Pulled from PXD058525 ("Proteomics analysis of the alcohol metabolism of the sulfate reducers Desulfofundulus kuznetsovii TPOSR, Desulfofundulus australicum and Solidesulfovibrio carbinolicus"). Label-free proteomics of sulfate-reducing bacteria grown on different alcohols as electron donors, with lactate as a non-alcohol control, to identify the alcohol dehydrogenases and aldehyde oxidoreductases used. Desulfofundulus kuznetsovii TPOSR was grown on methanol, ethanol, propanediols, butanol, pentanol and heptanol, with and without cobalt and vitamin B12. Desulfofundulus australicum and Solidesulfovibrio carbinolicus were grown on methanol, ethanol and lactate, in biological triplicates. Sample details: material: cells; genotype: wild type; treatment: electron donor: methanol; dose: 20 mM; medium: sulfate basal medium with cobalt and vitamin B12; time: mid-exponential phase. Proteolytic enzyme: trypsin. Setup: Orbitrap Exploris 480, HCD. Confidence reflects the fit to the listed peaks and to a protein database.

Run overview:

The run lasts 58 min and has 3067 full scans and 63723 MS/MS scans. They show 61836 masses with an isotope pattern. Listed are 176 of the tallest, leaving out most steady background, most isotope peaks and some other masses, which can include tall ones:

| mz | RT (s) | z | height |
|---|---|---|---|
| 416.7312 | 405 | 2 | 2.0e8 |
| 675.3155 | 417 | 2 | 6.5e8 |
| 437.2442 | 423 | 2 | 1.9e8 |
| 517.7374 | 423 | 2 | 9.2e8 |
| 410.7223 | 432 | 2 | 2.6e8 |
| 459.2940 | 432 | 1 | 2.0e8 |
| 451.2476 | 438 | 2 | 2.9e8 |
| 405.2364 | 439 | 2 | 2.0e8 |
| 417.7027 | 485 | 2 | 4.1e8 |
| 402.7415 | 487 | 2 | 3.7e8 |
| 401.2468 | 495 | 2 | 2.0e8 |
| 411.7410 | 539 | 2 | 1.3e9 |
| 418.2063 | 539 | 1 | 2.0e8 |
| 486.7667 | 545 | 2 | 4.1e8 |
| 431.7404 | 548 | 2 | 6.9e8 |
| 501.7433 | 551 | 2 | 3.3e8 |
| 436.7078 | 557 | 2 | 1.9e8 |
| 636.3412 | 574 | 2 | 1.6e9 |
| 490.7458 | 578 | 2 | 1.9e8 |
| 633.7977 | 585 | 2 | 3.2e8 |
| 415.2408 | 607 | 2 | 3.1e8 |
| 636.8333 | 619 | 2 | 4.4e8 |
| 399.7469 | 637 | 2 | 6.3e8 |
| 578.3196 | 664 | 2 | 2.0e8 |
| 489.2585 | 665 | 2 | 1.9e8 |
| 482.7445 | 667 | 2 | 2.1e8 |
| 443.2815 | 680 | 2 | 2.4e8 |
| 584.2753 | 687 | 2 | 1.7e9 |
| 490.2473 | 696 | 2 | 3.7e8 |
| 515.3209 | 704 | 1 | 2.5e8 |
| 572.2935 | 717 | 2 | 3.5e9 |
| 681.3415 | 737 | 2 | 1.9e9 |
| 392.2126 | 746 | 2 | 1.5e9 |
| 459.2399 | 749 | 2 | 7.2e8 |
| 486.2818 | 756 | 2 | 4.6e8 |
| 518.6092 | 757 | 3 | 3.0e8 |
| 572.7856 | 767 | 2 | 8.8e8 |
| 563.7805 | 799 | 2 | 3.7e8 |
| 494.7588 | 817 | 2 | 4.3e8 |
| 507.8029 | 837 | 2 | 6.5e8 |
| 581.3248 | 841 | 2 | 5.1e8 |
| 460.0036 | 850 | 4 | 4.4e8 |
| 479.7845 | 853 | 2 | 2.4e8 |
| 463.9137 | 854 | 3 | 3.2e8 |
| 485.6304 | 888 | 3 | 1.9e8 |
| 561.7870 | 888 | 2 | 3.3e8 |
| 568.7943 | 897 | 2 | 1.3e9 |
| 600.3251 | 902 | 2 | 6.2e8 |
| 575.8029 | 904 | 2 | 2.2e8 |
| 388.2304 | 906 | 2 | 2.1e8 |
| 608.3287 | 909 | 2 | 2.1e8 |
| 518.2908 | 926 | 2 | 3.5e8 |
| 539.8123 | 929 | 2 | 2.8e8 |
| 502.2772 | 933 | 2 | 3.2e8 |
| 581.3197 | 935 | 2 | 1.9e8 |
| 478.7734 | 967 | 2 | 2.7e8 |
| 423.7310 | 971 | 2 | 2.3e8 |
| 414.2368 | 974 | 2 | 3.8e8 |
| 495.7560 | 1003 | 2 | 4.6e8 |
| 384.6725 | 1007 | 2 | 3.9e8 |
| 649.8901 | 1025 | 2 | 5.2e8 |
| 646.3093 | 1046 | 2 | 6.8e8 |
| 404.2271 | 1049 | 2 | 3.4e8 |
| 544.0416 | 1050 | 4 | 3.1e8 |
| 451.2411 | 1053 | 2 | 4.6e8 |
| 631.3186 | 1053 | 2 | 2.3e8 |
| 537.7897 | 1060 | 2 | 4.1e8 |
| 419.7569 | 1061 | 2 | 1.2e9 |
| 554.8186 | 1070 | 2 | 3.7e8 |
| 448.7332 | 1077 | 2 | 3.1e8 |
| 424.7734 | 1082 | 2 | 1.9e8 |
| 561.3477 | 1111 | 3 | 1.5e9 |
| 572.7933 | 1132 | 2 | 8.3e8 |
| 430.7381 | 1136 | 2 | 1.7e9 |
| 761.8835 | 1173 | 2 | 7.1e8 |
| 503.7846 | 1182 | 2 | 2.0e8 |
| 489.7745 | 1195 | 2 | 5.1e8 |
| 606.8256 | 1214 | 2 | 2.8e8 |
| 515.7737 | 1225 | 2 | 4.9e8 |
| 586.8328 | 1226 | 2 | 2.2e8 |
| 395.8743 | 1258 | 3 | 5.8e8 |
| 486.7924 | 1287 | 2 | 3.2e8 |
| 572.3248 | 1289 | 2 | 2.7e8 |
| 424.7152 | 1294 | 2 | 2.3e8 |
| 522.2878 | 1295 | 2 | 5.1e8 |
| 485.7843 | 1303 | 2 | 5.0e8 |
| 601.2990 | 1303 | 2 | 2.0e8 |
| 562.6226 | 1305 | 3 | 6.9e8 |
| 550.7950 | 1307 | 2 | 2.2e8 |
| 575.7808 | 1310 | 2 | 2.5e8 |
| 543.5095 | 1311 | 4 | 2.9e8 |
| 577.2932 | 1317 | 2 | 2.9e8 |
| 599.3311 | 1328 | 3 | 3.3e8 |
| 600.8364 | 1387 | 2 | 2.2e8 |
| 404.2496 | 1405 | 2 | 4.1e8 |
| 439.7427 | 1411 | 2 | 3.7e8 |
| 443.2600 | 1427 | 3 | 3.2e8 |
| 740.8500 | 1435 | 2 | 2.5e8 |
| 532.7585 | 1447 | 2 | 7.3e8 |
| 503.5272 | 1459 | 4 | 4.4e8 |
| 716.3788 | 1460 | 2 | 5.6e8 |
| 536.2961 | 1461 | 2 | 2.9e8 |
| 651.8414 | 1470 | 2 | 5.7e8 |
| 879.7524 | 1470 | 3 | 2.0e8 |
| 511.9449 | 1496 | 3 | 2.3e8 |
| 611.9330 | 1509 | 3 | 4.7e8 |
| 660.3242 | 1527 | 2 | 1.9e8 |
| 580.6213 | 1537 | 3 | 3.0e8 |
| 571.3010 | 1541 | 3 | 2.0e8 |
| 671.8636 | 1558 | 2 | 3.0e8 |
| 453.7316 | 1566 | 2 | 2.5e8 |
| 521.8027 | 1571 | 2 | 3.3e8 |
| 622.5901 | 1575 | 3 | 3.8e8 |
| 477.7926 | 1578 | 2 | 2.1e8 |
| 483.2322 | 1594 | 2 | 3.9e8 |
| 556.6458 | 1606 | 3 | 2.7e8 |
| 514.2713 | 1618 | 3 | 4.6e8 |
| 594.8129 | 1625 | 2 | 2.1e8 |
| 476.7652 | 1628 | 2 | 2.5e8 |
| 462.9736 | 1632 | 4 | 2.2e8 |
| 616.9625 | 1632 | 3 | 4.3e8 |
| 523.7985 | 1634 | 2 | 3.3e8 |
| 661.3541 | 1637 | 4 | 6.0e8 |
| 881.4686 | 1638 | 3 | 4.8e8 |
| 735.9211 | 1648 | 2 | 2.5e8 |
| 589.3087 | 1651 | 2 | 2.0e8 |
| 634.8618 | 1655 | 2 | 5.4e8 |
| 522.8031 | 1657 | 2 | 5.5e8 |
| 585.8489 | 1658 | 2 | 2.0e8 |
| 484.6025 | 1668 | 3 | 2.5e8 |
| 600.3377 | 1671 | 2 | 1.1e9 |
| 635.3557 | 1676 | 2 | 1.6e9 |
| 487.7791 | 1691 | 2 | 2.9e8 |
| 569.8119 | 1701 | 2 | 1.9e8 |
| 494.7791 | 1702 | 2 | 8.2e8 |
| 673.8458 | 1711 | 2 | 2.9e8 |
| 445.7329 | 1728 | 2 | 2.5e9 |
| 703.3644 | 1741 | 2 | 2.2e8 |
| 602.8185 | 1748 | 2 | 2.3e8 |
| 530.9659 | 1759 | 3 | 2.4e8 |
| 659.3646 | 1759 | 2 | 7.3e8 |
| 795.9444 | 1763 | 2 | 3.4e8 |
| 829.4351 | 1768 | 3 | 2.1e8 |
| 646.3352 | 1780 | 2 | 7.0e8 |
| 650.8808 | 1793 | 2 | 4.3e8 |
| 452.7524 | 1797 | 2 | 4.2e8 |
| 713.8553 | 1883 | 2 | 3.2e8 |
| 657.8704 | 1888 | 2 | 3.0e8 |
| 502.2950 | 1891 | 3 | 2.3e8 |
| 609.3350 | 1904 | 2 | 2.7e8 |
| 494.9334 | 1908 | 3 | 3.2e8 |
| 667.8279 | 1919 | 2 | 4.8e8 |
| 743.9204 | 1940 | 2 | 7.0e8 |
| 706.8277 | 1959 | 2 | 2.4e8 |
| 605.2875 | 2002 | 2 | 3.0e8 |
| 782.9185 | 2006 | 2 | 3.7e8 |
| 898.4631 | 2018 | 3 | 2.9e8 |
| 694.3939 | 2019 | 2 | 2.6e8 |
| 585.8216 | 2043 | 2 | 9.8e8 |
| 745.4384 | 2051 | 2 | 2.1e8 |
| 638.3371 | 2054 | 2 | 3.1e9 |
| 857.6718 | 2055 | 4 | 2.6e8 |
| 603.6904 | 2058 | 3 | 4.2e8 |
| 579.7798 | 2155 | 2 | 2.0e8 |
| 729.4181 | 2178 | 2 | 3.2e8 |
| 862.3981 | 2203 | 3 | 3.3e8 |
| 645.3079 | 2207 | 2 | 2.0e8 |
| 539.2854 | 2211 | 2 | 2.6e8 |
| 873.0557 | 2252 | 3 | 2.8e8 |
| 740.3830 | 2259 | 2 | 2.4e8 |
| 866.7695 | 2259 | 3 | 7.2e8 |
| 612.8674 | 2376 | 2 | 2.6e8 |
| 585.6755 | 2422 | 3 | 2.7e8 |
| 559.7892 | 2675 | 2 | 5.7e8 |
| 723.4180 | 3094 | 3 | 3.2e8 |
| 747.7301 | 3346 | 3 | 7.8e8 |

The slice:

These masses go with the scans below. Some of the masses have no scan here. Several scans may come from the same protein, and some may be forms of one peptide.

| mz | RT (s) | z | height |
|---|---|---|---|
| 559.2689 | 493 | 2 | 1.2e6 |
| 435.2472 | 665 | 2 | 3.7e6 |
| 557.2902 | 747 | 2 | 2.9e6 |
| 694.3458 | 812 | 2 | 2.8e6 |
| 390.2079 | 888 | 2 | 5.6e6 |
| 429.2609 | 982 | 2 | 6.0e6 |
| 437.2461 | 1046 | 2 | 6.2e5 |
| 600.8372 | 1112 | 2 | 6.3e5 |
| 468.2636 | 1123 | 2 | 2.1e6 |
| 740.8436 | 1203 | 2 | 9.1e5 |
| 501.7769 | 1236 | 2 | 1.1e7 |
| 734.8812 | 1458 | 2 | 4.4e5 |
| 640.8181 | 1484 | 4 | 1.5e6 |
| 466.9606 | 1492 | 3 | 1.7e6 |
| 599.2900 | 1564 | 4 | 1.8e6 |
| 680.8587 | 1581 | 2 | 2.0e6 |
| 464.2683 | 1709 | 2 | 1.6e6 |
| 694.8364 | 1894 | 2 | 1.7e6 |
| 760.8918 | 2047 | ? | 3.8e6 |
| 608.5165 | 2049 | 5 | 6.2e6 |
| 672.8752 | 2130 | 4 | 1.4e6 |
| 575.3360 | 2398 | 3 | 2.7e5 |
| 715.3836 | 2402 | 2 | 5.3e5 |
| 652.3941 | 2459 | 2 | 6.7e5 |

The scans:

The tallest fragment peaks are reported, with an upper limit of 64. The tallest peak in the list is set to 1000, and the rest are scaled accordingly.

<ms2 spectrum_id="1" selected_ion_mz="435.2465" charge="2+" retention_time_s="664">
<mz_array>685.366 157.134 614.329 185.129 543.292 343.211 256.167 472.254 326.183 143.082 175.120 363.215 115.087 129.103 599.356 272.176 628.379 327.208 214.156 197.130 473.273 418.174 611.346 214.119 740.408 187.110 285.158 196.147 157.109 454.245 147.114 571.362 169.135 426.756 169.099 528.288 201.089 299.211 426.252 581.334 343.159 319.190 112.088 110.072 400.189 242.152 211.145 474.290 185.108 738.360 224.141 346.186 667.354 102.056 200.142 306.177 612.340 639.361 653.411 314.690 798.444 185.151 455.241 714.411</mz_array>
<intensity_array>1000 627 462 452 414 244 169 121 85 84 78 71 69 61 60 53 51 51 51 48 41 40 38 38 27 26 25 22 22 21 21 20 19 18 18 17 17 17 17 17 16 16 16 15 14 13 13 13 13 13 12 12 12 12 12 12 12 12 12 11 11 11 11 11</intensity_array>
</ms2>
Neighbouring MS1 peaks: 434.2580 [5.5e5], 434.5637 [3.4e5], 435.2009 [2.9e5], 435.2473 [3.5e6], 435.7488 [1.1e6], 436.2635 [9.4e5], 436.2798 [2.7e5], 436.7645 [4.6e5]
Leading candidate: ALAAAEPAR
Estimated confidence: 99%
Source protein: Thymidylate kinase (tmk, A0A4P6HQ21, Solidesulfovibrio carbinolicus)
Assignments:
175.120 y1
343.211 y3
472.254 y4
543.292 y5
614.329 y6
685.366 y7
798.444 y8
185.129 b2
256.167 b3
327.208 b4
157.109 y1-H2O
326.183 y3-NH3
454.245 y4-H2O
667.354 y7-H2O
157.134 a2
299.211 a4
115.087 int AA-CO
143.082 int AA
169.099 int PA
201.089 int AE
214.119 int AAA
102.056 Imm-E
112.088 Imm-R-NH3

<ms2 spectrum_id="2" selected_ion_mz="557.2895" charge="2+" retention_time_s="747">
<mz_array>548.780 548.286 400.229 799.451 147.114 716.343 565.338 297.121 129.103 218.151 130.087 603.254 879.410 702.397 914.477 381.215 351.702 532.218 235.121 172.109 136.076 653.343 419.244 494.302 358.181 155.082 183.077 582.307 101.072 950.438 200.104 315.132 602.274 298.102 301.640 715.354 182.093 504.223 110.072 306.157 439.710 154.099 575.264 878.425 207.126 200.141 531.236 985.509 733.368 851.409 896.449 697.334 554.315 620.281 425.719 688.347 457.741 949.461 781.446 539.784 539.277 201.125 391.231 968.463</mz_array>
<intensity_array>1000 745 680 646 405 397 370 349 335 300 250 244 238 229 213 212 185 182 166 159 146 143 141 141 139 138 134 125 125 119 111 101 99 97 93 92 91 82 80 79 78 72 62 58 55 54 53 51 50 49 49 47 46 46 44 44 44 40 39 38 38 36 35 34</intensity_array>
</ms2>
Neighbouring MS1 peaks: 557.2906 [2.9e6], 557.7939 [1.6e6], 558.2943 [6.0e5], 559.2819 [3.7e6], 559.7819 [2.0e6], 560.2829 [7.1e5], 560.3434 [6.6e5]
Leading candidate: QADPHALYAK
Estimated confidence: 99%
Source protein: Geranylgeranyl reductase (C3Y92_01515, A0A4P6HLP4, Solidesulfovibrio carbinolicus)
Assignments:
147.114 y1
218.151 y2
381.215 y3
494.302 y4
565.338 y5
702.397 y6
351.702 y6 2+
799.451 y7
400.229 y7 2+
914.477 y8
457.741 y8 2+
985.509 y9
200.104 b2
315.132 b3
620.281 b6
733.368 b7
129.103 y1-H2O
130.087 y1-NH3
200.141 y2-H2O
201.125 y2-NH3
182.093 b2-H2O
183.077 b2-NH3
297.121 b3-H2O
298.102 b3-NH3
531.236 b5-H2O
532.218 b5-NH3
602.274 b6-H2O
603.254 b6-NH3
301.640 b6-H2O 2+
715.354 b7-H2O
716.343 b7-NH3
358.181 b7-H2O 2+
878.425 b8-H2O
879.410 b8-NH3
439.710 b8-H2O 2+
949.461 b9-H2O
950.438 b9-NH3
101.072 a1
172.109 a2
548.286 parent-H2O 2+
548.780 parent-NH3 2+
207.126 int PH-CO
235.121 int PH
306.157 int PHA
419.244 int PHAL
582.307 int PHALY
653.343 int PHALYA
110.072 Imm-H
136.076 Imm-Y

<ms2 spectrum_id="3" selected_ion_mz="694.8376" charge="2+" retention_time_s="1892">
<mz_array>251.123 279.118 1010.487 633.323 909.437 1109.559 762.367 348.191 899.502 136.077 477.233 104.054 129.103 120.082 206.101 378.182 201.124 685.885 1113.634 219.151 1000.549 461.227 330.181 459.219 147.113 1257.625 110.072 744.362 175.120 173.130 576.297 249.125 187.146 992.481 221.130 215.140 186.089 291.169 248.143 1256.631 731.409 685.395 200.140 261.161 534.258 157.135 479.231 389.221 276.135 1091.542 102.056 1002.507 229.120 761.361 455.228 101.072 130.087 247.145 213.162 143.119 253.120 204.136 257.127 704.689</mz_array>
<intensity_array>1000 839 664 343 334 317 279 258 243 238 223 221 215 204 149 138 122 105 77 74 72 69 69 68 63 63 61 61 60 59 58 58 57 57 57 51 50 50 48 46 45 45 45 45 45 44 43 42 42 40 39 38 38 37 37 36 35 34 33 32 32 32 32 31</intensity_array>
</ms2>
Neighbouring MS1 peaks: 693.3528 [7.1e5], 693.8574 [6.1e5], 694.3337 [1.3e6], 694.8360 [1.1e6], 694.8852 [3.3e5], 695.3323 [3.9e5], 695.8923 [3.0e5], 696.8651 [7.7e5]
Leading candidate: MFVTFEGVEGSGK isolated at M+1
Estimated confidence: 99%
Source protein: Thymidylate kinase (tmk, A0A4P6HQ21, Solidesulfovibrio carbinolicus)
Assignments:
147.113 y1
204.136 y2
291.169 y3
348.191 y4
477.233 y5
576.297 y6
633.323 y7
762.367 y8
909.437 y9
455.228 y9 2+
1010.487 y10
1109.559 y11
1256.631 y12
279.118 b2
378.182 b3
479.231 b4
129.103 y1-H2O
130.087 y1-NH3
330.181 y4-H2O
459.219 y5-H2O
744.362 y8-H2O
992.481 y10-H2O
1091.542 y11-H2O
461.227 b4-H2O
251.123 a2
173.130 int VT-CO
201.124 int VT
219.151 int FV-CO
221.130 int TF-CO
229.120 int VE
247.145 int FV
249.125 int TF
102.056 Imm-E
104.054 Imm-M
120.082 Imm-F
1257.625 y12 isotope

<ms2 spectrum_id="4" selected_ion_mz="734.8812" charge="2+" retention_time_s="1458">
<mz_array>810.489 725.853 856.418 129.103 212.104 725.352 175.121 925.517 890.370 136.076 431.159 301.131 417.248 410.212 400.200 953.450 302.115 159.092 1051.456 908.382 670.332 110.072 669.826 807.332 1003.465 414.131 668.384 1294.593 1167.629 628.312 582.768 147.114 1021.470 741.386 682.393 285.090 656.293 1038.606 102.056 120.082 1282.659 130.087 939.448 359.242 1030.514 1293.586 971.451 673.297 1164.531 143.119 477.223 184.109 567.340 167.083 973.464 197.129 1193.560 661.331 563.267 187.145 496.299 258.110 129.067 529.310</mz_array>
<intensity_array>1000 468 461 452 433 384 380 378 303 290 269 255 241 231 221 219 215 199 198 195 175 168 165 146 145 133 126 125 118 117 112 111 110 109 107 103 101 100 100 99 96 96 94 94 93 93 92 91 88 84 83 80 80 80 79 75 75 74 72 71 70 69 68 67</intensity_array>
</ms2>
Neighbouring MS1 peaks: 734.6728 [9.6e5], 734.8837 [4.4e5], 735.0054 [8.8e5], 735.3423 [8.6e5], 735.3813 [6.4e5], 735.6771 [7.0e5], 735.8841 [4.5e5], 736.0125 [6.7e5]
Leading candidate: WDEIDPAIRPEK
Estimated confidence: 99%
Source protein: 3-isopropylmalate dehydrogenase (leuB, A0A4P6HS71, Solidesulfovibrio carbinolicus)
Assignments:
147.114 y1
529.310 y4
810.489 y7
925.517 y8
1038.606 y9
302.115 b2
431.159 b3
129.103 y1-H2O
130.087 y1-NH3
102.056 Imm-E
159.092 Imm-W

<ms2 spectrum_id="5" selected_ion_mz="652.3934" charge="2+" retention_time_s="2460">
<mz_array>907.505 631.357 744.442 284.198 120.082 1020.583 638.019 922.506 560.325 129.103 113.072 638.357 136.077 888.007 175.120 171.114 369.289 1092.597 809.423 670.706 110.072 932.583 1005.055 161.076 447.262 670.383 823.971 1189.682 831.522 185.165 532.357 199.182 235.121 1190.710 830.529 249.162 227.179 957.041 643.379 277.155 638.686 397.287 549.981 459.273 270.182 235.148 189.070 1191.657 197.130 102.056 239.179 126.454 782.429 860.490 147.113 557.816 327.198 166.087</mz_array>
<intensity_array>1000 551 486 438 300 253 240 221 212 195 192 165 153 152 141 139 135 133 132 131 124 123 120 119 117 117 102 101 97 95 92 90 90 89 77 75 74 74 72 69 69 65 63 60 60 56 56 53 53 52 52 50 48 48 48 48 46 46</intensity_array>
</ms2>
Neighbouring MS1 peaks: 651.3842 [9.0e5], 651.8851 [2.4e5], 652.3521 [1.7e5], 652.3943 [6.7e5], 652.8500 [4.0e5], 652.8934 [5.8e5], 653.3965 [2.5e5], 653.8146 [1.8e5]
Leading candidate: LGLIYLATNLGR
Estimated confidence: 99%
Source protein: Chromosome partitioning protein ParB (C3Y92_19555, A0A4P6HRE0, Solidesulfovibrio carbinolicus)
Assignments:
175.120 y1
459.273 y4
560.325 y5
631.357 y6
744.442 y7
907.505 y8
1020.583 y9
1190.710 y11
171.114 b2
284.198 b3
397.287 b4
369.289 a4
643.379 parent-H2O 2+
199.182 int LI-CO
227.179 int LI
249.162 int IY-CO
277.155 int IY
447.262 int GLIY
136.077 Imm-Y

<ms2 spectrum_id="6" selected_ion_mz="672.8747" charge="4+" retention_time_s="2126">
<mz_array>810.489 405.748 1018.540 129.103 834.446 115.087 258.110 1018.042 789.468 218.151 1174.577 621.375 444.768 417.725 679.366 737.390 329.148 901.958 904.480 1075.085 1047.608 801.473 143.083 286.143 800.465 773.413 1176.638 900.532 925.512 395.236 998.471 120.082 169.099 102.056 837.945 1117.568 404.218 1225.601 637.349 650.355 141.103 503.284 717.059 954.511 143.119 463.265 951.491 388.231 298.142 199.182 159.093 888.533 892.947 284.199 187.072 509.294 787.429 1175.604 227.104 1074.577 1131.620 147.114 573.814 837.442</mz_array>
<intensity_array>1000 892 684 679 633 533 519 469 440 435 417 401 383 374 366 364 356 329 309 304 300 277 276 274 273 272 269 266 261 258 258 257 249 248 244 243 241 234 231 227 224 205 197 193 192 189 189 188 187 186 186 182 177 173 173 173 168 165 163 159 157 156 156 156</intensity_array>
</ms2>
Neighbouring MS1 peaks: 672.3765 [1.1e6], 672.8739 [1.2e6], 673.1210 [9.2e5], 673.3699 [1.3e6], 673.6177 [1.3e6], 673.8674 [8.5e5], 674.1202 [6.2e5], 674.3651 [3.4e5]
Compared with scan 4, this peptide measures about 1219.72 Da heavier. Recurring here: scan 4's y1, y7 and y8.
Leading candidate: AADAVLLGAVGGPKWDEIDPAIRPEK
Estimated confidence: 90%
Source protein: 3-isopropylmalate dehydrogenase (leuB, A0A4P6HS71, Solidesulfovibrio carbinolicus)
Assignments:
147.114 y1
810.489 y7
405.748 y7 2+
925.512 y8
463.265 y8 2+
904.480 y16 2+
1018.042 y19 2+
1074.577 y20 2+
637.349 y24 4+
143.083 b2
258.110 b3
329.148 b4
129.103 y1-H2O
115.087 a2
284.199 int AVL
286.143 int DAV
102.056 Imm-E
159.093 Imm-W
1018.540 y19 2+ isotope
1075.085 y20 2+ isotope

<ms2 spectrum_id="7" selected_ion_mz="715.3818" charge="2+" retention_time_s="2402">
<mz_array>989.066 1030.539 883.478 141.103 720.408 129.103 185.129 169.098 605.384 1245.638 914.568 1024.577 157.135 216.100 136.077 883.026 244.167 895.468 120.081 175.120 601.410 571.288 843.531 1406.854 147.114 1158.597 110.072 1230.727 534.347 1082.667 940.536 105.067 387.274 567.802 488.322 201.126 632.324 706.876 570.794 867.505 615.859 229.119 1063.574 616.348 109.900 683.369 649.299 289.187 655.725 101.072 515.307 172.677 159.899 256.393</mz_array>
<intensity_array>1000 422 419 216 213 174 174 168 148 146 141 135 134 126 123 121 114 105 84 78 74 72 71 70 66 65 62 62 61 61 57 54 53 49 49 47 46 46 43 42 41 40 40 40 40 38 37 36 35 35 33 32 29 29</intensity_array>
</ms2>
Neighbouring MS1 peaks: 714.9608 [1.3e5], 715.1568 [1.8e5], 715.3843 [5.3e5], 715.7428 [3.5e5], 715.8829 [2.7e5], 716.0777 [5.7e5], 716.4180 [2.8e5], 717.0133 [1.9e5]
Leading candidate: LASQFYDAFLVR
Estimated confidence: 99%
Source protein: Signal transduction protein (C3Y92_09085, A0A4P6HJR8, Solidesulfovibrio carbinolicus)
Assignments:
175.120 y1
387.274 y3
534.347 y4
605.384 y5
720.408 y6
883.478 y7
1030.539 y8
1158.597 y9
1245.638 y10
185.129 b2
570.794 y9-H2O 2+
571.288 y9-NH3 2+
157.135 a2
244.167 a3
706.876 parent-NH3 2+
216.100 int SQ
101.072 Imm-Q
120.081 Imm-F
136.077 Imm-Y

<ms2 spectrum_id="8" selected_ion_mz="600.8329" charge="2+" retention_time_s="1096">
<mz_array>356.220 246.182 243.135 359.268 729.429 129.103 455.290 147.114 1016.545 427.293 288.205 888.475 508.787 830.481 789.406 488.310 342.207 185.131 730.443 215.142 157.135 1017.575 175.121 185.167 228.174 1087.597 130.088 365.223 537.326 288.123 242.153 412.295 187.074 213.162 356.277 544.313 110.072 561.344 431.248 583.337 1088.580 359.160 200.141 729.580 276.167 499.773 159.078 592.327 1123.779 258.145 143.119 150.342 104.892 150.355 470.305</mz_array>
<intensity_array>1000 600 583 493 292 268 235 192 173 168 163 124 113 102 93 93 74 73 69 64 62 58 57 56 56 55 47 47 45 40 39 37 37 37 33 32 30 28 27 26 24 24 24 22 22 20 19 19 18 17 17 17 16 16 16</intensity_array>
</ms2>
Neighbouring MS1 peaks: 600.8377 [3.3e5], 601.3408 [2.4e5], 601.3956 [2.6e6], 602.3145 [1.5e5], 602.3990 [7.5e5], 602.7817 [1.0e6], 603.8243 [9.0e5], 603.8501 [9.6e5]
Leading candidate: LAGETPAATLTR
Estimated confidence: 85%
Source protein: Chromosome partitioning protein ParB (C3Y92_19555, A0A4P6HRE0, Solidesulfovibrio carbinolicus)
Assignments:
175.121 y1
276.167 y2
561.344 y5
729.429 y7
365.223 y7 2+
830.481 y8
1016.545 y10
508.787 y10 2+
1087.597 y11
185.131 b2
242.153 b3
544.313 y5-NH3
356.220 y7-H2O 2+
499.773 y10-H2O 2+
157.135 a2
592.327 parent-NH3 2+

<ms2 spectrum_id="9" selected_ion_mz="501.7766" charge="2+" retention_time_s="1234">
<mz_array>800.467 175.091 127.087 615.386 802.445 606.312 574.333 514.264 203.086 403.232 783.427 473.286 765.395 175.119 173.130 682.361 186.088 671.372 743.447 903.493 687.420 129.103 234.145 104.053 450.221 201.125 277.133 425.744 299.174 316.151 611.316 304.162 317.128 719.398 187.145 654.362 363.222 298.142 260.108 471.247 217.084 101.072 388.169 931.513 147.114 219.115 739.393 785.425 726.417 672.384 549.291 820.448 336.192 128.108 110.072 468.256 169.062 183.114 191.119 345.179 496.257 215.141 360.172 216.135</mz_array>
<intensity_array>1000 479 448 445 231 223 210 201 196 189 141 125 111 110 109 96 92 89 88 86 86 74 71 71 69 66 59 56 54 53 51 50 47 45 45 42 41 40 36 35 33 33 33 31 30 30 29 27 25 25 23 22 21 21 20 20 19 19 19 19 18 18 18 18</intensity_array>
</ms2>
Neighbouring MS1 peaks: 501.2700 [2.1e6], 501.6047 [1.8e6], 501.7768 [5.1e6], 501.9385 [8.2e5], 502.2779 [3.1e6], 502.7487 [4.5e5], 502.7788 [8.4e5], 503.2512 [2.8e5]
Leading candidate: AMGQLVVER
Estimated confidence: 99%
Source protein: 3-isopropylmalate dehydrogenase (leuB, A0A4P6HS71, Solidesulfovibrio carbinolicus)
Assignments:
175.119 y1
304.162 y2
403.232 y3
615.386 y5
743.447 y6
800.467 y7
931.513 y8
203.086 b2
260.108 b3
388.169 b4
726.417 y6-NH3
363.222 y6-H2O 2+
682.361 b7-NH3
175.091 a2
360.172 a4
186.088 int GQ
299.174 int GQL
317.128 int MGQ
101.072 Imm-Q
104.053 Imm-M
Probably mixed in: ERIDPATLGVSESK [z=3] - y1 147.114, y2 234.145, y4 450.221, b4 514.264, y5 549.291, y6 606.312, b5 611.316, y7 719.398, y8 820.448

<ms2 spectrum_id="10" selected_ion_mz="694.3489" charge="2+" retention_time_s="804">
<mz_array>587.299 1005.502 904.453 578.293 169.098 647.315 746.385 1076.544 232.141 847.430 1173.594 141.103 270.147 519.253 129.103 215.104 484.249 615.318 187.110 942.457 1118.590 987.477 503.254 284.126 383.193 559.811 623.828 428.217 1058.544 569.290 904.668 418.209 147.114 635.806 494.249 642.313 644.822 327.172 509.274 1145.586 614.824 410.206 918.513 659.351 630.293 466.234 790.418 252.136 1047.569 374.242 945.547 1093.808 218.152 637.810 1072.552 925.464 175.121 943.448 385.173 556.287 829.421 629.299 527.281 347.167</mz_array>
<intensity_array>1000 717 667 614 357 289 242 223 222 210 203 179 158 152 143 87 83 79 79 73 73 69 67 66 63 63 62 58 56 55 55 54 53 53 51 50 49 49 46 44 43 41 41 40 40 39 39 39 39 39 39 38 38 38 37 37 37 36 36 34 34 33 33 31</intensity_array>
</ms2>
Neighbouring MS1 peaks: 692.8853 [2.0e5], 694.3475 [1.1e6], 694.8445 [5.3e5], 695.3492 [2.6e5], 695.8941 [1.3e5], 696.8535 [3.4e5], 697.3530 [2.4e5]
Leading candidate: VDPATGTVQTADGR
Estimated confidence: 99%
Source protein: Geranylgeranyl reductase (C3Y92_01515, A0A4P6HLP4, Solidesulfovibrio carbinolicus)
Assignments:
175.121 y1
232.141 y2
347.167 y3
418.209 y4
519.253 y5
647.315 y6
746.385 y7
847.430 y8
904.453 y9
1005.502 y10
503.254 y10 2+
1076.544 y11
1173.594 y12
587.299 y12 2+
644.822 y13 2+
215.104 b2
383.193 b4
484.249 b5
642.313 b7
629.299 y6-H2O
630.293 y6-NH3
829.421 y8-H2O
494.249 y10-H2O 2+
1058.544 y11-H2O
578.293 y12-H2O 2+
635.806 y13-H2O 2+
466.234 b5-H2O
187.110 a2
141.103 int PA-CO
169.098 int PA
252.136 int PAT-H2O
270.147 int PAT
284.126 int DPA
385.173 int DPAT
428.217 int PATGT

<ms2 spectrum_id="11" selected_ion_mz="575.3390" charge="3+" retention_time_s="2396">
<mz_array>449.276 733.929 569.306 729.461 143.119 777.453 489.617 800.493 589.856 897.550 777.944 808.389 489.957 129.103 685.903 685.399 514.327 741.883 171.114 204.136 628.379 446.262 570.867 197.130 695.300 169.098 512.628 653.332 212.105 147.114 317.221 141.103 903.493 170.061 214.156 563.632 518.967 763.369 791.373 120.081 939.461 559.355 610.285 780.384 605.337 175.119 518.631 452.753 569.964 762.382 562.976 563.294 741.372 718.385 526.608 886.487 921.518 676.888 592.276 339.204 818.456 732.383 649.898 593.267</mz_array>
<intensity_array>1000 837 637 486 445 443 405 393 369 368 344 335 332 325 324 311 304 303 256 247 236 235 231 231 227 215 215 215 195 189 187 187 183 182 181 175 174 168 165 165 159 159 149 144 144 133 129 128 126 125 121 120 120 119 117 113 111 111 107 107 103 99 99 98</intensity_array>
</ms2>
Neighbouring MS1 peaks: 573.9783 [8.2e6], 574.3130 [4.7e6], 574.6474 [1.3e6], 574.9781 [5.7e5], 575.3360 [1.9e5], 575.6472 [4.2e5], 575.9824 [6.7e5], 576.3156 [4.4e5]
Leading candidate: GLSPNDLTAGLLAGLRR
Estimated confidence: 90%
Source protein: Chromosome partitioning protein ParB (C3Y92_19555, A0A4P6HRE0, Solidesulfovibrio carbinolicus)
Assignments:
175.119 y1
514.327 y10 2+
570.867 y11 2+
628.379 y12 2+
685.399 y13 2+
733.929 y14 2+
777.453 y15 2+
518.631 y15 3+
171.114 b2
676.888 y13-NH3 2+
780.384 b8-H2O
143.119 a2
518.967 y15 3+ isotope
685.903 y13 2+ isotope

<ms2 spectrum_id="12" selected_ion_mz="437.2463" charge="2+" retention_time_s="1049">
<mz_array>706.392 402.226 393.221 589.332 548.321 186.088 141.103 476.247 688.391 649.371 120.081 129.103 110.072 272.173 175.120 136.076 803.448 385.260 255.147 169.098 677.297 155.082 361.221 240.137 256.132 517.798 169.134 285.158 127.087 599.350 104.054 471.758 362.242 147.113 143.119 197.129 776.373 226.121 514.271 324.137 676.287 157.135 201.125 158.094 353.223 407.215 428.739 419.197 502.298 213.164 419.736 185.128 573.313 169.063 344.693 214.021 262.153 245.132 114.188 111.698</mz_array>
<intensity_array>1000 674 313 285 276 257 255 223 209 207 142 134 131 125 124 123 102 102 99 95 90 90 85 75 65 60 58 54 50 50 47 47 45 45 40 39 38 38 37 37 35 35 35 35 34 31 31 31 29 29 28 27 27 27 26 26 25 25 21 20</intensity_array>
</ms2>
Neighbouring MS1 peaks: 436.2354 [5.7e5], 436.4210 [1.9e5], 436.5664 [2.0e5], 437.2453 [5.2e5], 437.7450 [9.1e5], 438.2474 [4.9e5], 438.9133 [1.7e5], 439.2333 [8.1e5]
Leading candidate: ANVLDVSR
Estimated confidence: 99%
Source protein: 3-isopropylmalate dehydrogenase (leuB, A0A4P6HS71, Solidesulfovibrio carbinolicus)
Assignments:
175.120 y1
262.153 y2
361.221 y3
476.247 y4
589.332 y5
186.088 b2
285.158 b3
169.063 b2-NH3
158.094 a2

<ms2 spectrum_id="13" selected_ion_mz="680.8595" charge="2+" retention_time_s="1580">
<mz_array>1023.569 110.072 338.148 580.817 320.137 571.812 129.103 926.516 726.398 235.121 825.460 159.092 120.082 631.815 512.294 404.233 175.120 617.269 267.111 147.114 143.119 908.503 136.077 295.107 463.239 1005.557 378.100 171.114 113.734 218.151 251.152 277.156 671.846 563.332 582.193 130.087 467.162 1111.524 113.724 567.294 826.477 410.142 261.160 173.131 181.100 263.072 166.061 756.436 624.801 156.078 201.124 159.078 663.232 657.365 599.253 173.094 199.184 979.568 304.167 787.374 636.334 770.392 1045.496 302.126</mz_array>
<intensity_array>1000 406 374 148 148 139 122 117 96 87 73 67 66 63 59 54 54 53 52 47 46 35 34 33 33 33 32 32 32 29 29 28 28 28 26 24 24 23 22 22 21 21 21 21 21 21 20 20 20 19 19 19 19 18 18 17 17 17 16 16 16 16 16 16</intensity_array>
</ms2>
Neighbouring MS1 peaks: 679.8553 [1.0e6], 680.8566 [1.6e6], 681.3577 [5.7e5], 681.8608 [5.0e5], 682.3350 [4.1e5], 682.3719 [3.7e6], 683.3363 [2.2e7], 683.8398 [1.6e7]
Leading candidate: AEHPTVYAGFLR
Estimated confidence: 99%
Source protein: Geranylgeranyl reductase (C3Y92_01515, A0A4P6HLP4, Solidesulfovibrio carbinolicus)
Assignments:
175.120 y1
563.332 y5
726.398 y6
825.460 y7
926.516 y8
1023.569 y9
580.817 y10 2+
338.148 b3
908.503 y8-H2O
1005.557 y9-H2O
571.812 y10-H2O 2+
636.334 y11-H2O 2+
320.137 b3-H2O
173.094 a2
671.846 parent-H2O 2+
173.131 int TV-CO
201.124 int TV
235.121 int HP
261.160 int FL
267.111 int EH
110.072 Imm-H
120.082 Imm-F
136.077 Imm-Y

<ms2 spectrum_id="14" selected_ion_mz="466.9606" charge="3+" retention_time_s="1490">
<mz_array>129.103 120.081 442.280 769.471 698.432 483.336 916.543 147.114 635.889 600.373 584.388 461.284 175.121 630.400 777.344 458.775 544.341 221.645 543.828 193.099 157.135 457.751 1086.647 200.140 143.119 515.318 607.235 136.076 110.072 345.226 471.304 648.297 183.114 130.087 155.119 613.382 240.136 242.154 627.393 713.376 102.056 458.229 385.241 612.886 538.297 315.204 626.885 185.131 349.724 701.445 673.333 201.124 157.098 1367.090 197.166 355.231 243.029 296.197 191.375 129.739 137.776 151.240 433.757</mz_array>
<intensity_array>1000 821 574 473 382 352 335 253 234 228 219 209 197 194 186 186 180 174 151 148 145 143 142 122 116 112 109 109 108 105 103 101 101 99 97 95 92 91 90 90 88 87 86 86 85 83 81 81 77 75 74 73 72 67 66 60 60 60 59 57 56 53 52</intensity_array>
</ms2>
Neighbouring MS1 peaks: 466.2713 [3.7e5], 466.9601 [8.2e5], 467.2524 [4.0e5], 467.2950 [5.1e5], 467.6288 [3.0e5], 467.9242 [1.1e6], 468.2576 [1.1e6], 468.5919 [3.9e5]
Leading candidate: KALGLFANLRPAK
Estimated confidence: 99%
Source protein: 3-isopropylmalate dehydrogenase (leuB, A0A4P6HS71, Solidesulfovibrio carbinolicus)
Assignments:
147.114 y1
315.204 y3
471.304 y4
584.388 y5
698.432 y6
349.724 y6 2+
769.471 y7
385.241 y7 2+
916.543 y8
458.775 y8 2+
515.318 y9 2+
1086.647 y10
543.828 y10 2+
600.373 y11 2+
635.889 y12 2+
200.140 b2
483.336 b5
630.400 b6
701.445 b7
626.885 b12 2+
129.103 y1-H2O
130.087 y1-NH3
201.124 y2-NH3
183.114 b2-NH3
296.197 b3-NH3
613.382 b6-NH3
461.284 parent-NH3 3+
157.135 int AL-CO
185.131 int AL
242.154 int ALG
120.081 Imm-F

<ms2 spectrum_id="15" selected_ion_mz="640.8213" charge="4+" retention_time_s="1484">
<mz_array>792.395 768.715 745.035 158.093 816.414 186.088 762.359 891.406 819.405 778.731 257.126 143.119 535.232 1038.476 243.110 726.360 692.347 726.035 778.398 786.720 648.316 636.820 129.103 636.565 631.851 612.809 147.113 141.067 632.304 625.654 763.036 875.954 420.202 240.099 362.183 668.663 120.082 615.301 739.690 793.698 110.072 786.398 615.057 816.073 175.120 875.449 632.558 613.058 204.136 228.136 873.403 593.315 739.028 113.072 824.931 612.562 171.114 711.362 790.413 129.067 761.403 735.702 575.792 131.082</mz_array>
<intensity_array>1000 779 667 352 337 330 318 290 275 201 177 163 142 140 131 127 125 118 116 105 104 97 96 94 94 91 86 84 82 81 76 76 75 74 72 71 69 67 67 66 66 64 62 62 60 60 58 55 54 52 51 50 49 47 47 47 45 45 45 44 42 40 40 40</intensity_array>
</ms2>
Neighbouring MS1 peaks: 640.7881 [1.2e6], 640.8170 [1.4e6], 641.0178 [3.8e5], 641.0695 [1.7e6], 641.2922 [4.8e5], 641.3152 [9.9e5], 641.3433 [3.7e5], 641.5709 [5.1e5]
Leading candidate: NAAAGTAEAEGRFEAERLEFHQR
Estimated confidence: 90%
Source protein: Thymidylate kinase (tmk, A0A4P6HQ21, Solidesulfovibrio carbinolicus)
Assignments:
175.120 y1
593.315 y9 2+
625.654 y15 3+
668.663 y16 3+
692.347 y17 3+
726.035 y18 3+
745.035 y19 3+
768.715 y20 3+
792.395 y21 3+
816.073 y22 3+
186.088 b2
257.126 b3
240.099 b3-NH3
158.093 a2
636.565 parent-NH3 4+
110.072 Imm-H
120.082 Imm-F
636.820 parent-NH3 4+ isotope
Probably mixed in: AGNFENLDNMR [z=2] - b2 129.067, b3 243.110, y4 535.232, y5 648.316, y6 762.359, y7 891.406, y8 1038.476

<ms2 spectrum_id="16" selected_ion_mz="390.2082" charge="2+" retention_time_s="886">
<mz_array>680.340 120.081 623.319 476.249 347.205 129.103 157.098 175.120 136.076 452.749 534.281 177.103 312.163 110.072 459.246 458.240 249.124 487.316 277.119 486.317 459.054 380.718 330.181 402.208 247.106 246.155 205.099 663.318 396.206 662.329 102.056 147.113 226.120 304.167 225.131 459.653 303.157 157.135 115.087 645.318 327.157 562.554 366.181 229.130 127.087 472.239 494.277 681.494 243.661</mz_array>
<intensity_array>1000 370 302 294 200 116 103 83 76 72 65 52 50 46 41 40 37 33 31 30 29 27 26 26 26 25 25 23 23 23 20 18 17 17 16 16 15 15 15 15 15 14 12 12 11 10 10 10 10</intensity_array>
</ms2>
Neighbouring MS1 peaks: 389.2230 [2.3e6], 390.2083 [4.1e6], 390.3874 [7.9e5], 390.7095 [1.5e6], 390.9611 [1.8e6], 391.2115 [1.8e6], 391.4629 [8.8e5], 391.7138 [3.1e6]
Leading candidate: VGFETAR
Estimated confidence: 99%
Source protein: 3-isopropylmalate dehydrogenase (leuB, A0A4P6HS71, Solidesulfovibrio carbinolicus)
Assignments:
175.120 y1
246.155 y2
347.205 y3
476.249 y4
623.319 y5
312.163 y5 2+
680.340 y6
157.098 b2
304.167 b3
229.130 y2-NH3
330.181 y3-NH3
458.240 y4-H2O
303.157 y5-H2O 2+
662.329 y6-H2O
663.318 y6-NH3
129.103 a2
177.103 int GF-CO
205.099 int GF
249.124 int FE-CO
277.119 int FE
102.056 Imm-E
120.081 Imm-F

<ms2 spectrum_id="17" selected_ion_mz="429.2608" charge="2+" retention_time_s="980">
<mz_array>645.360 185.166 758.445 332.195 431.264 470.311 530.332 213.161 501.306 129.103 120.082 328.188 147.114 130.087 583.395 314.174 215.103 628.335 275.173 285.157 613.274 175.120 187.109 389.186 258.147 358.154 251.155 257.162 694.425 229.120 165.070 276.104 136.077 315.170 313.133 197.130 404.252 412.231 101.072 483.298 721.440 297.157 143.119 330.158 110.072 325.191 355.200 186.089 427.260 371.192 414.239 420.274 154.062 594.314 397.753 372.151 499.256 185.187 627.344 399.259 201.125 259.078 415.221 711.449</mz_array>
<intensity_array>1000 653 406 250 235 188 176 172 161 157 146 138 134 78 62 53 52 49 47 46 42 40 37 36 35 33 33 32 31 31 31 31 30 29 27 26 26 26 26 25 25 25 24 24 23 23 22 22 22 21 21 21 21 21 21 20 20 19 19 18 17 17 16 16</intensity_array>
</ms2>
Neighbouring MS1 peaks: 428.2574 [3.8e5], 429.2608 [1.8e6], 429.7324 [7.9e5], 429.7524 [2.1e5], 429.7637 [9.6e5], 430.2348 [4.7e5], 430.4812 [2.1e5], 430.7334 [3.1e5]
Leading candidate: VLDVVGQK
Estimated confidence: 99%
Source protein: 3-isopropylmalate dehydrogenase (leuB, A0A4P6HS71, Solidesulfovibrio carbinolicus)
Assignments:
147.114 y1
275.173 y2
332.195 y3
431.264 y4
530.332 y5
645.360 y6
758.445 y7
213.161 b2
328.188 b3
427.260 b4
129.103 y1-H2O
130.087 y1-NH3
257.162 y2-H2O
258.147 y2-NH3
315.170 y3-NH3
414.239 y4-NH3
627.344 y6-H2O
628.335 y6-NH3
185.166 a2
399.259 a4
186.089 int GQ
187.109 int DV-CO
201.125 int LD-CO
215.103 int DV
229.120 int LD
285.157 int VGQ
314.174 int DVV
371.192 int DVVG
101.072 Imm-Q

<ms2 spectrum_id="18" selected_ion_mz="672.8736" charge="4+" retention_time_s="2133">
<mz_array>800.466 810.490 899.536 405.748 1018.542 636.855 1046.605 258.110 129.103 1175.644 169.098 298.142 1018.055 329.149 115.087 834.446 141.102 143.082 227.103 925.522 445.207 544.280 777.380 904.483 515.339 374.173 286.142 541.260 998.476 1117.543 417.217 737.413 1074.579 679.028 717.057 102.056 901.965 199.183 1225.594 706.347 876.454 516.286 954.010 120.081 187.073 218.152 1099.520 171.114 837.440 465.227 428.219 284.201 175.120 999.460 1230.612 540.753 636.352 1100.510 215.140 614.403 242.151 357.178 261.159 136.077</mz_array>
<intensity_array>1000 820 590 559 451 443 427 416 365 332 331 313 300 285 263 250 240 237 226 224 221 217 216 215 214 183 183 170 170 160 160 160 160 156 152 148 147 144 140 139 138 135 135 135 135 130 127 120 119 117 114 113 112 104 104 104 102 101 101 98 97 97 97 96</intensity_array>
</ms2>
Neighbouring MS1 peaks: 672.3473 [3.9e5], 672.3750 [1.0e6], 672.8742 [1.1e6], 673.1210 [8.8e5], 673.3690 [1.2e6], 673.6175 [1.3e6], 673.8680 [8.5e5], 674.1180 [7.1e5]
Same precursor as scan 6 and at about the same time. Shared peaks include that scan's b3, b4, y7, y7 2+, y8, y16 2+, y19 2+ and y20 2+.
Leading candidate: AADAVLLGAVGGPKWDEIDPAIRPEK
Estimated confidence: 90%
Source protein: 3-isopropylmalate dehydrogenase (leuB, A0A4P6HS71, Solidesulfovibrio carbinolicus)
Assignments:
810.490 y7
405.748 y7 2+
925.522 y8
904.483 y16 2+
954.010 y17 2+
636.352 y17 3+
1018.055 y19 2+
679.028 y19 3+
1074.579 y20 2+
143.082 b2
258.110 b3
329.149 b4
428.219 b5
129.103 y1-H2O
115.087 a2
242.151 int LGA
284.201 int AVL
286.142 int DAV
357.178 int ADAV
102.056 Imm-E
Probably mixed in: APEFVEGVINLR [z=2] - b2 169.098, y1 175.120, b3 298.142, b5 544.280, y5 614.403, y7 800.466, y8 899.536, y9 1046.605, y10 1175.644

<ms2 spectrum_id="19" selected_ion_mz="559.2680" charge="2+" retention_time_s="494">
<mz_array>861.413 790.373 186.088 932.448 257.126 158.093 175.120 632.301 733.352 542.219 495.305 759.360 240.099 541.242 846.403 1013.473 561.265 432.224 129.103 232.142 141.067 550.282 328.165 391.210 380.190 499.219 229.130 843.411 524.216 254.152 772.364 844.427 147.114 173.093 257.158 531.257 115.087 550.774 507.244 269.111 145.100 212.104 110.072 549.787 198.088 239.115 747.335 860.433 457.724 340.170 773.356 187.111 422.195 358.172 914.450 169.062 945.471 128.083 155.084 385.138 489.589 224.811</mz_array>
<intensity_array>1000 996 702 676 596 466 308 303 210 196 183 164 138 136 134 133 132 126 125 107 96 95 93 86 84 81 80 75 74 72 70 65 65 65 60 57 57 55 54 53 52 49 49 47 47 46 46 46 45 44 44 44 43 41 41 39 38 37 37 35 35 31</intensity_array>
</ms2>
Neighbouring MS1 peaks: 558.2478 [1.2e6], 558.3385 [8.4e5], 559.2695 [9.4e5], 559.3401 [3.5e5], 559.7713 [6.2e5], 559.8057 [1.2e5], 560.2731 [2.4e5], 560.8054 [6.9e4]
Compared with scan 15, the neutral mass is about 1442.73 Da lighter. Recurring here: that scan's b2, b3 and y1.
Leading candidate: NAAAGTAEAEGR
Estimated confidence: 99%
Source protein: Thymidylate kinase (tmk, A0A4P6HQ21, Solidesulfovibrio carbinolicus)
Assignments:
175.120 y1
232.142 y2
432.224 y4
561.265 y5
632.301 y6
733.352 y7
790.373 y8
861.413 y9
932.448 y10
186.088 b2
257.126 b3
328.165 b4
358.172 y7-H2O 2+
772.364 y8-H2O
773.356 y8-NH3
843.411 y9-H2O
457.724 y10-H2O 2+
169.062 b2-NH3
239.115 b3-H2O
240.099 b3-NH3
158.093 a2
229.130 a3
145.100 int TA-CO
155.084 int TA-H2O
173.093 int TA

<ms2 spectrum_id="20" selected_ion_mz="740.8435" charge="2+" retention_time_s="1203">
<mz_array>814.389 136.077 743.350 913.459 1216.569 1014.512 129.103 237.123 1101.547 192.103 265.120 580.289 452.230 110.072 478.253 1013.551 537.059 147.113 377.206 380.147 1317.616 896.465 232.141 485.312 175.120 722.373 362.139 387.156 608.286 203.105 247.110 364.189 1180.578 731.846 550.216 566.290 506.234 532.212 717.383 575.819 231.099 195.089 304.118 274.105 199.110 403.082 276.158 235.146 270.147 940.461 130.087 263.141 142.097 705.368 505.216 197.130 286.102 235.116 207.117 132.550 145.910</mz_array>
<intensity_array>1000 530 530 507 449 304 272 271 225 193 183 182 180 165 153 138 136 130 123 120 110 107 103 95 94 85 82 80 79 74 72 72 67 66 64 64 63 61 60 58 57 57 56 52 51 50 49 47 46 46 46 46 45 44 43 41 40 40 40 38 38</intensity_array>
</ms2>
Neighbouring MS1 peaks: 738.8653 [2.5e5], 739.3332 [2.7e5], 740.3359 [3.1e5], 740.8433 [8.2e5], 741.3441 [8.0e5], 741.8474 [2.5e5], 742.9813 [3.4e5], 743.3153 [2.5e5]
Leading candidate: YTDSTVAYQGYGR
Estimated confidence: 99%
Source protein: Thymidylate kinase (tmk, A0A4P6HQ21, Solidesulfovibrio carbinolicus)
Assignments:
175.120 y1
232.141 y2
452.230 y4
580.289 y5
743.350 y6
814.389 y7
913.459 y8
1014.512 y9
1101.547 y10
1216.569 y11
1317.616 y12
265.120 b2
380.147 b3
247.110 b2-H2O
362.139 b3-H2O
550.216 b5-H2O
237.123 a2
731.846 parent-H2O 2+
304.118 int TDS
136.077 Imm-Y

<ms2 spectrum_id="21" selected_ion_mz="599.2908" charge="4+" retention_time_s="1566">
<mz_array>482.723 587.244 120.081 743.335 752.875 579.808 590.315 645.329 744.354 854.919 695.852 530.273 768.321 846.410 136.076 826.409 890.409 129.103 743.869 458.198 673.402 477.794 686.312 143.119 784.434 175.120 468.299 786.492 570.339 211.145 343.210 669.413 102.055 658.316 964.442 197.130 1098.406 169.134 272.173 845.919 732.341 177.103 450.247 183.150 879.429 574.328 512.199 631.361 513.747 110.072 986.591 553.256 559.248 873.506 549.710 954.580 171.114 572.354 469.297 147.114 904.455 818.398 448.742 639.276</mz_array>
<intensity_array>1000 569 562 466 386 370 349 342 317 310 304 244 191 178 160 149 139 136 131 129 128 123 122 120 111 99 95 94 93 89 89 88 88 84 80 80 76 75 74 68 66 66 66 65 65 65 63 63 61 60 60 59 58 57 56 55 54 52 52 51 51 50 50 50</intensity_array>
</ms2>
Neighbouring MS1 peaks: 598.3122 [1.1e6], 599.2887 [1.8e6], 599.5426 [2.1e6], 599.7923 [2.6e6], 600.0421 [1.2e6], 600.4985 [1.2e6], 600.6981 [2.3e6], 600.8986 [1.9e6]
Leading candidate: RGDEEVGFNTMVYAEHEVRR
Estimated confidence: 99%
Source protein: 3-isopropylmalate dehydrogenase (leuB, A0A4P6HS71, Solidesulfovibrio carbinolicus)
Assignments:
175.120 y1
448.742 y7 2+
530.273 y8 2+
579.808 y9 2+
645.329 y10 2+
695.852 y11 2+
752.875 y12 2+
826.409 y13 2+
854.919 y14 2+
904.455 y15 2+
458.198 b4
587.244 b5
686.312 b6
743.335 b7
890.409 b8
553.256 b10 2+
743.869 y12-H2O 2+
744.354 y12-NH3 2+
845.919 y14-H2O 2+
846.410 y14-NH3 2+
559.248 a5
658.316 a6
102.055 Imm-E
110.072 Imm-H
120.081 Imm-F
136.076 Imm-Y
Probably mixed in: AGNPALTAALAAR [z=2] - y6 572.354, y7 673.402, y8 786.492, y10 954.580

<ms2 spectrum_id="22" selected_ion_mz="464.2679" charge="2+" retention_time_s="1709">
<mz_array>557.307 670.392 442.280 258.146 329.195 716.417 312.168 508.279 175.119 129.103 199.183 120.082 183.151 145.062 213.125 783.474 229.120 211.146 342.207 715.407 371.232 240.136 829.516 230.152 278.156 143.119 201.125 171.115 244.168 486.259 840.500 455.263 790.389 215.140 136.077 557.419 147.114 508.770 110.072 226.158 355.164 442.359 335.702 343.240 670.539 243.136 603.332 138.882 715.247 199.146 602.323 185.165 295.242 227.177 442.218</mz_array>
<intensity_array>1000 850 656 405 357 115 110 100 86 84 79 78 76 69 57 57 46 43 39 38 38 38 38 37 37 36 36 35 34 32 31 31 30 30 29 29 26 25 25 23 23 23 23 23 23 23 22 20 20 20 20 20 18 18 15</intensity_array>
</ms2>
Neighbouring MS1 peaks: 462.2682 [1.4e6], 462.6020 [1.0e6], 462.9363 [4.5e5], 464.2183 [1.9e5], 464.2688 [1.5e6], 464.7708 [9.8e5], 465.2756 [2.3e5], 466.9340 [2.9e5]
Leading candidate: SGLLDLPGR
Estimated confidence: 99%
Source protein: Chromosome partitioning protein ParB (C3Y92_19555, A0A4P6HRE0, Solidesulfovibrio carbinolicus)
Assignments:
175.119 y1
329.195 y3
442.280 y4
557.307 y5
670.392 y6
335.702 y6 2+
783.474 y7
840.500 y8
145.062 b2
258.146 b3
371.232 b4
486.259 b5
312.168 y3-NH3
240.136 b3-H2O
230.152 a3
455.263 parent-H2O 2+
143.119 int GL-CO
171.115 int GL
183.151 int LP-CO
199.183 int LL-CO
201.125 int LD-CO
211.146 int LP
227.177 int LL
229.120 int LD
342.207 int LLD

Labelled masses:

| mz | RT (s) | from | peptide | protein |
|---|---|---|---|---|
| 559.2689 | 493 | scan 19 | NAAAGTAEAEGR | tmk |
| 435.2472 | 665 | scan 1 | ALAAAEPAR | tmk |
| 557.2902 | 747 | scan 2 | QADPHALYAK | Geranylgeranyl reductase (A0A4P6HLP4) |
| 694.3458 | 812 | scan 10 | VDPATGTVQTADGR | Geranylgeranyl reductase (A0A4P6HLP4) |
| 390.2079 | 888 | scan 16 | VGFETAR | leuB |
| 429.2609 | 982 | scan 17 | VLDVVGQK | leuB |
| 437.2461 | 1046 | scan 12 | ANVLDVSR | leuB |
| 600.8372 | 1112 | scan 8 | LAGETPAATLTR | Chromosome partitioning protein ParB (A0A4P6HRE0) |
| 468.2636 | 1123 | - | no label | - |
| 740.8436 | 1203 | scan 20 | YTDSTVAYQGYGR | tmk |
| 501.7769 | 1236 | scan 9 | AMGQLVVER | leuB |
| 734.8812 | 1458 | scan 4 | WDEIDPAIRPEK | leuB |
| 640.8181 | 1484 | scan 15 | NAAAGTAEAEGRFEAERLEFHQR | tmk |
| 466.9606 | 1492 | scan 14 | KALGLFANLRPAK | leuB |
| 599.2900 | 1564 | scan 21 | RGDEEVGFNTMVYAEHEVRR | leuB |
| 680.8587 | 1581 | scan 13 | AEHPTVYAGFLR | Geranylgeranyl reductase (A0A4P6HLP4) |
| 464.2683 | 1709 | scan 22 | SGLLDLPGR | Chromosome partitioning protein ParB (A0A4P6HRE0) |
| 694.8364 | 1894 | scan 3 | MFVTFEGVEGSGK isolated at M+1 | tmk |
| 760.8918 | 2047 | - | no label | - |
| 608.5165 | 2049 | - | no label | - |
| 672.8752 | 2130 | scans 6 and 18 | AADAVLLGAVGGPKWDEIDPAIRPEK | leuB |
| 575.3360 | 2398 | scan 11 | GLSPNDLTAGLLAGLRR | Chromosome partitioning protein ParB (A0A4P6HRE0) |
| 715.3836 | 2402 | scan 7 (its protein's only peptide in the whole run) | LASQFYDAFLVR | Signal transduction protein (A0A4P6HJR8) (rests on one peptide) |
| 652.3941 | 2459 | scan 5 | LGLIYLATNLGR | Chromosome partitioning protein ParB (A0A4P6HRE0) |

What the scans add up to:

- Scans 1, 3, 15, 19 and 20: 5 peptides of Thymidylate kinase (tmk, A0A4P6HQ21, Solidesulfovibrio carbinolicus). These scans cover residues 1-13, 94-106, 147-169 and 176-184 of its 209 residues.
- Scans 2, 10 and 13: 3 peptides of Geranylgeranyl reductase (C3Y92_01515, A0A4P6HLP4, Solidesulfovibrio carbinolicus). These scans cover residues 130-143, 200-211 and 318-327 of its 391 residues.
- Scans 4, 6, 9, 12, 14, 16, 17, 18 and 21: 8 peptides of 3-isopropylmalate dehydrogenase (leuB, A0A4P6HS71, Solidesulfovibrio carbinolicus). These scans cover residues 24-31, 65-90, 97-109, 152-171, 175-181, 193-200 and 348-356 of its 358 residues.
- Scans 5, 8, 11 and 22: 4 peptides of Chromosome partitioning protein ParB (C3Y92_19555, A0A4P6HRE0, Solidesulfovibrio carbinolicus). These scans cover residues 98-109 and 216-253 of its 339 residues.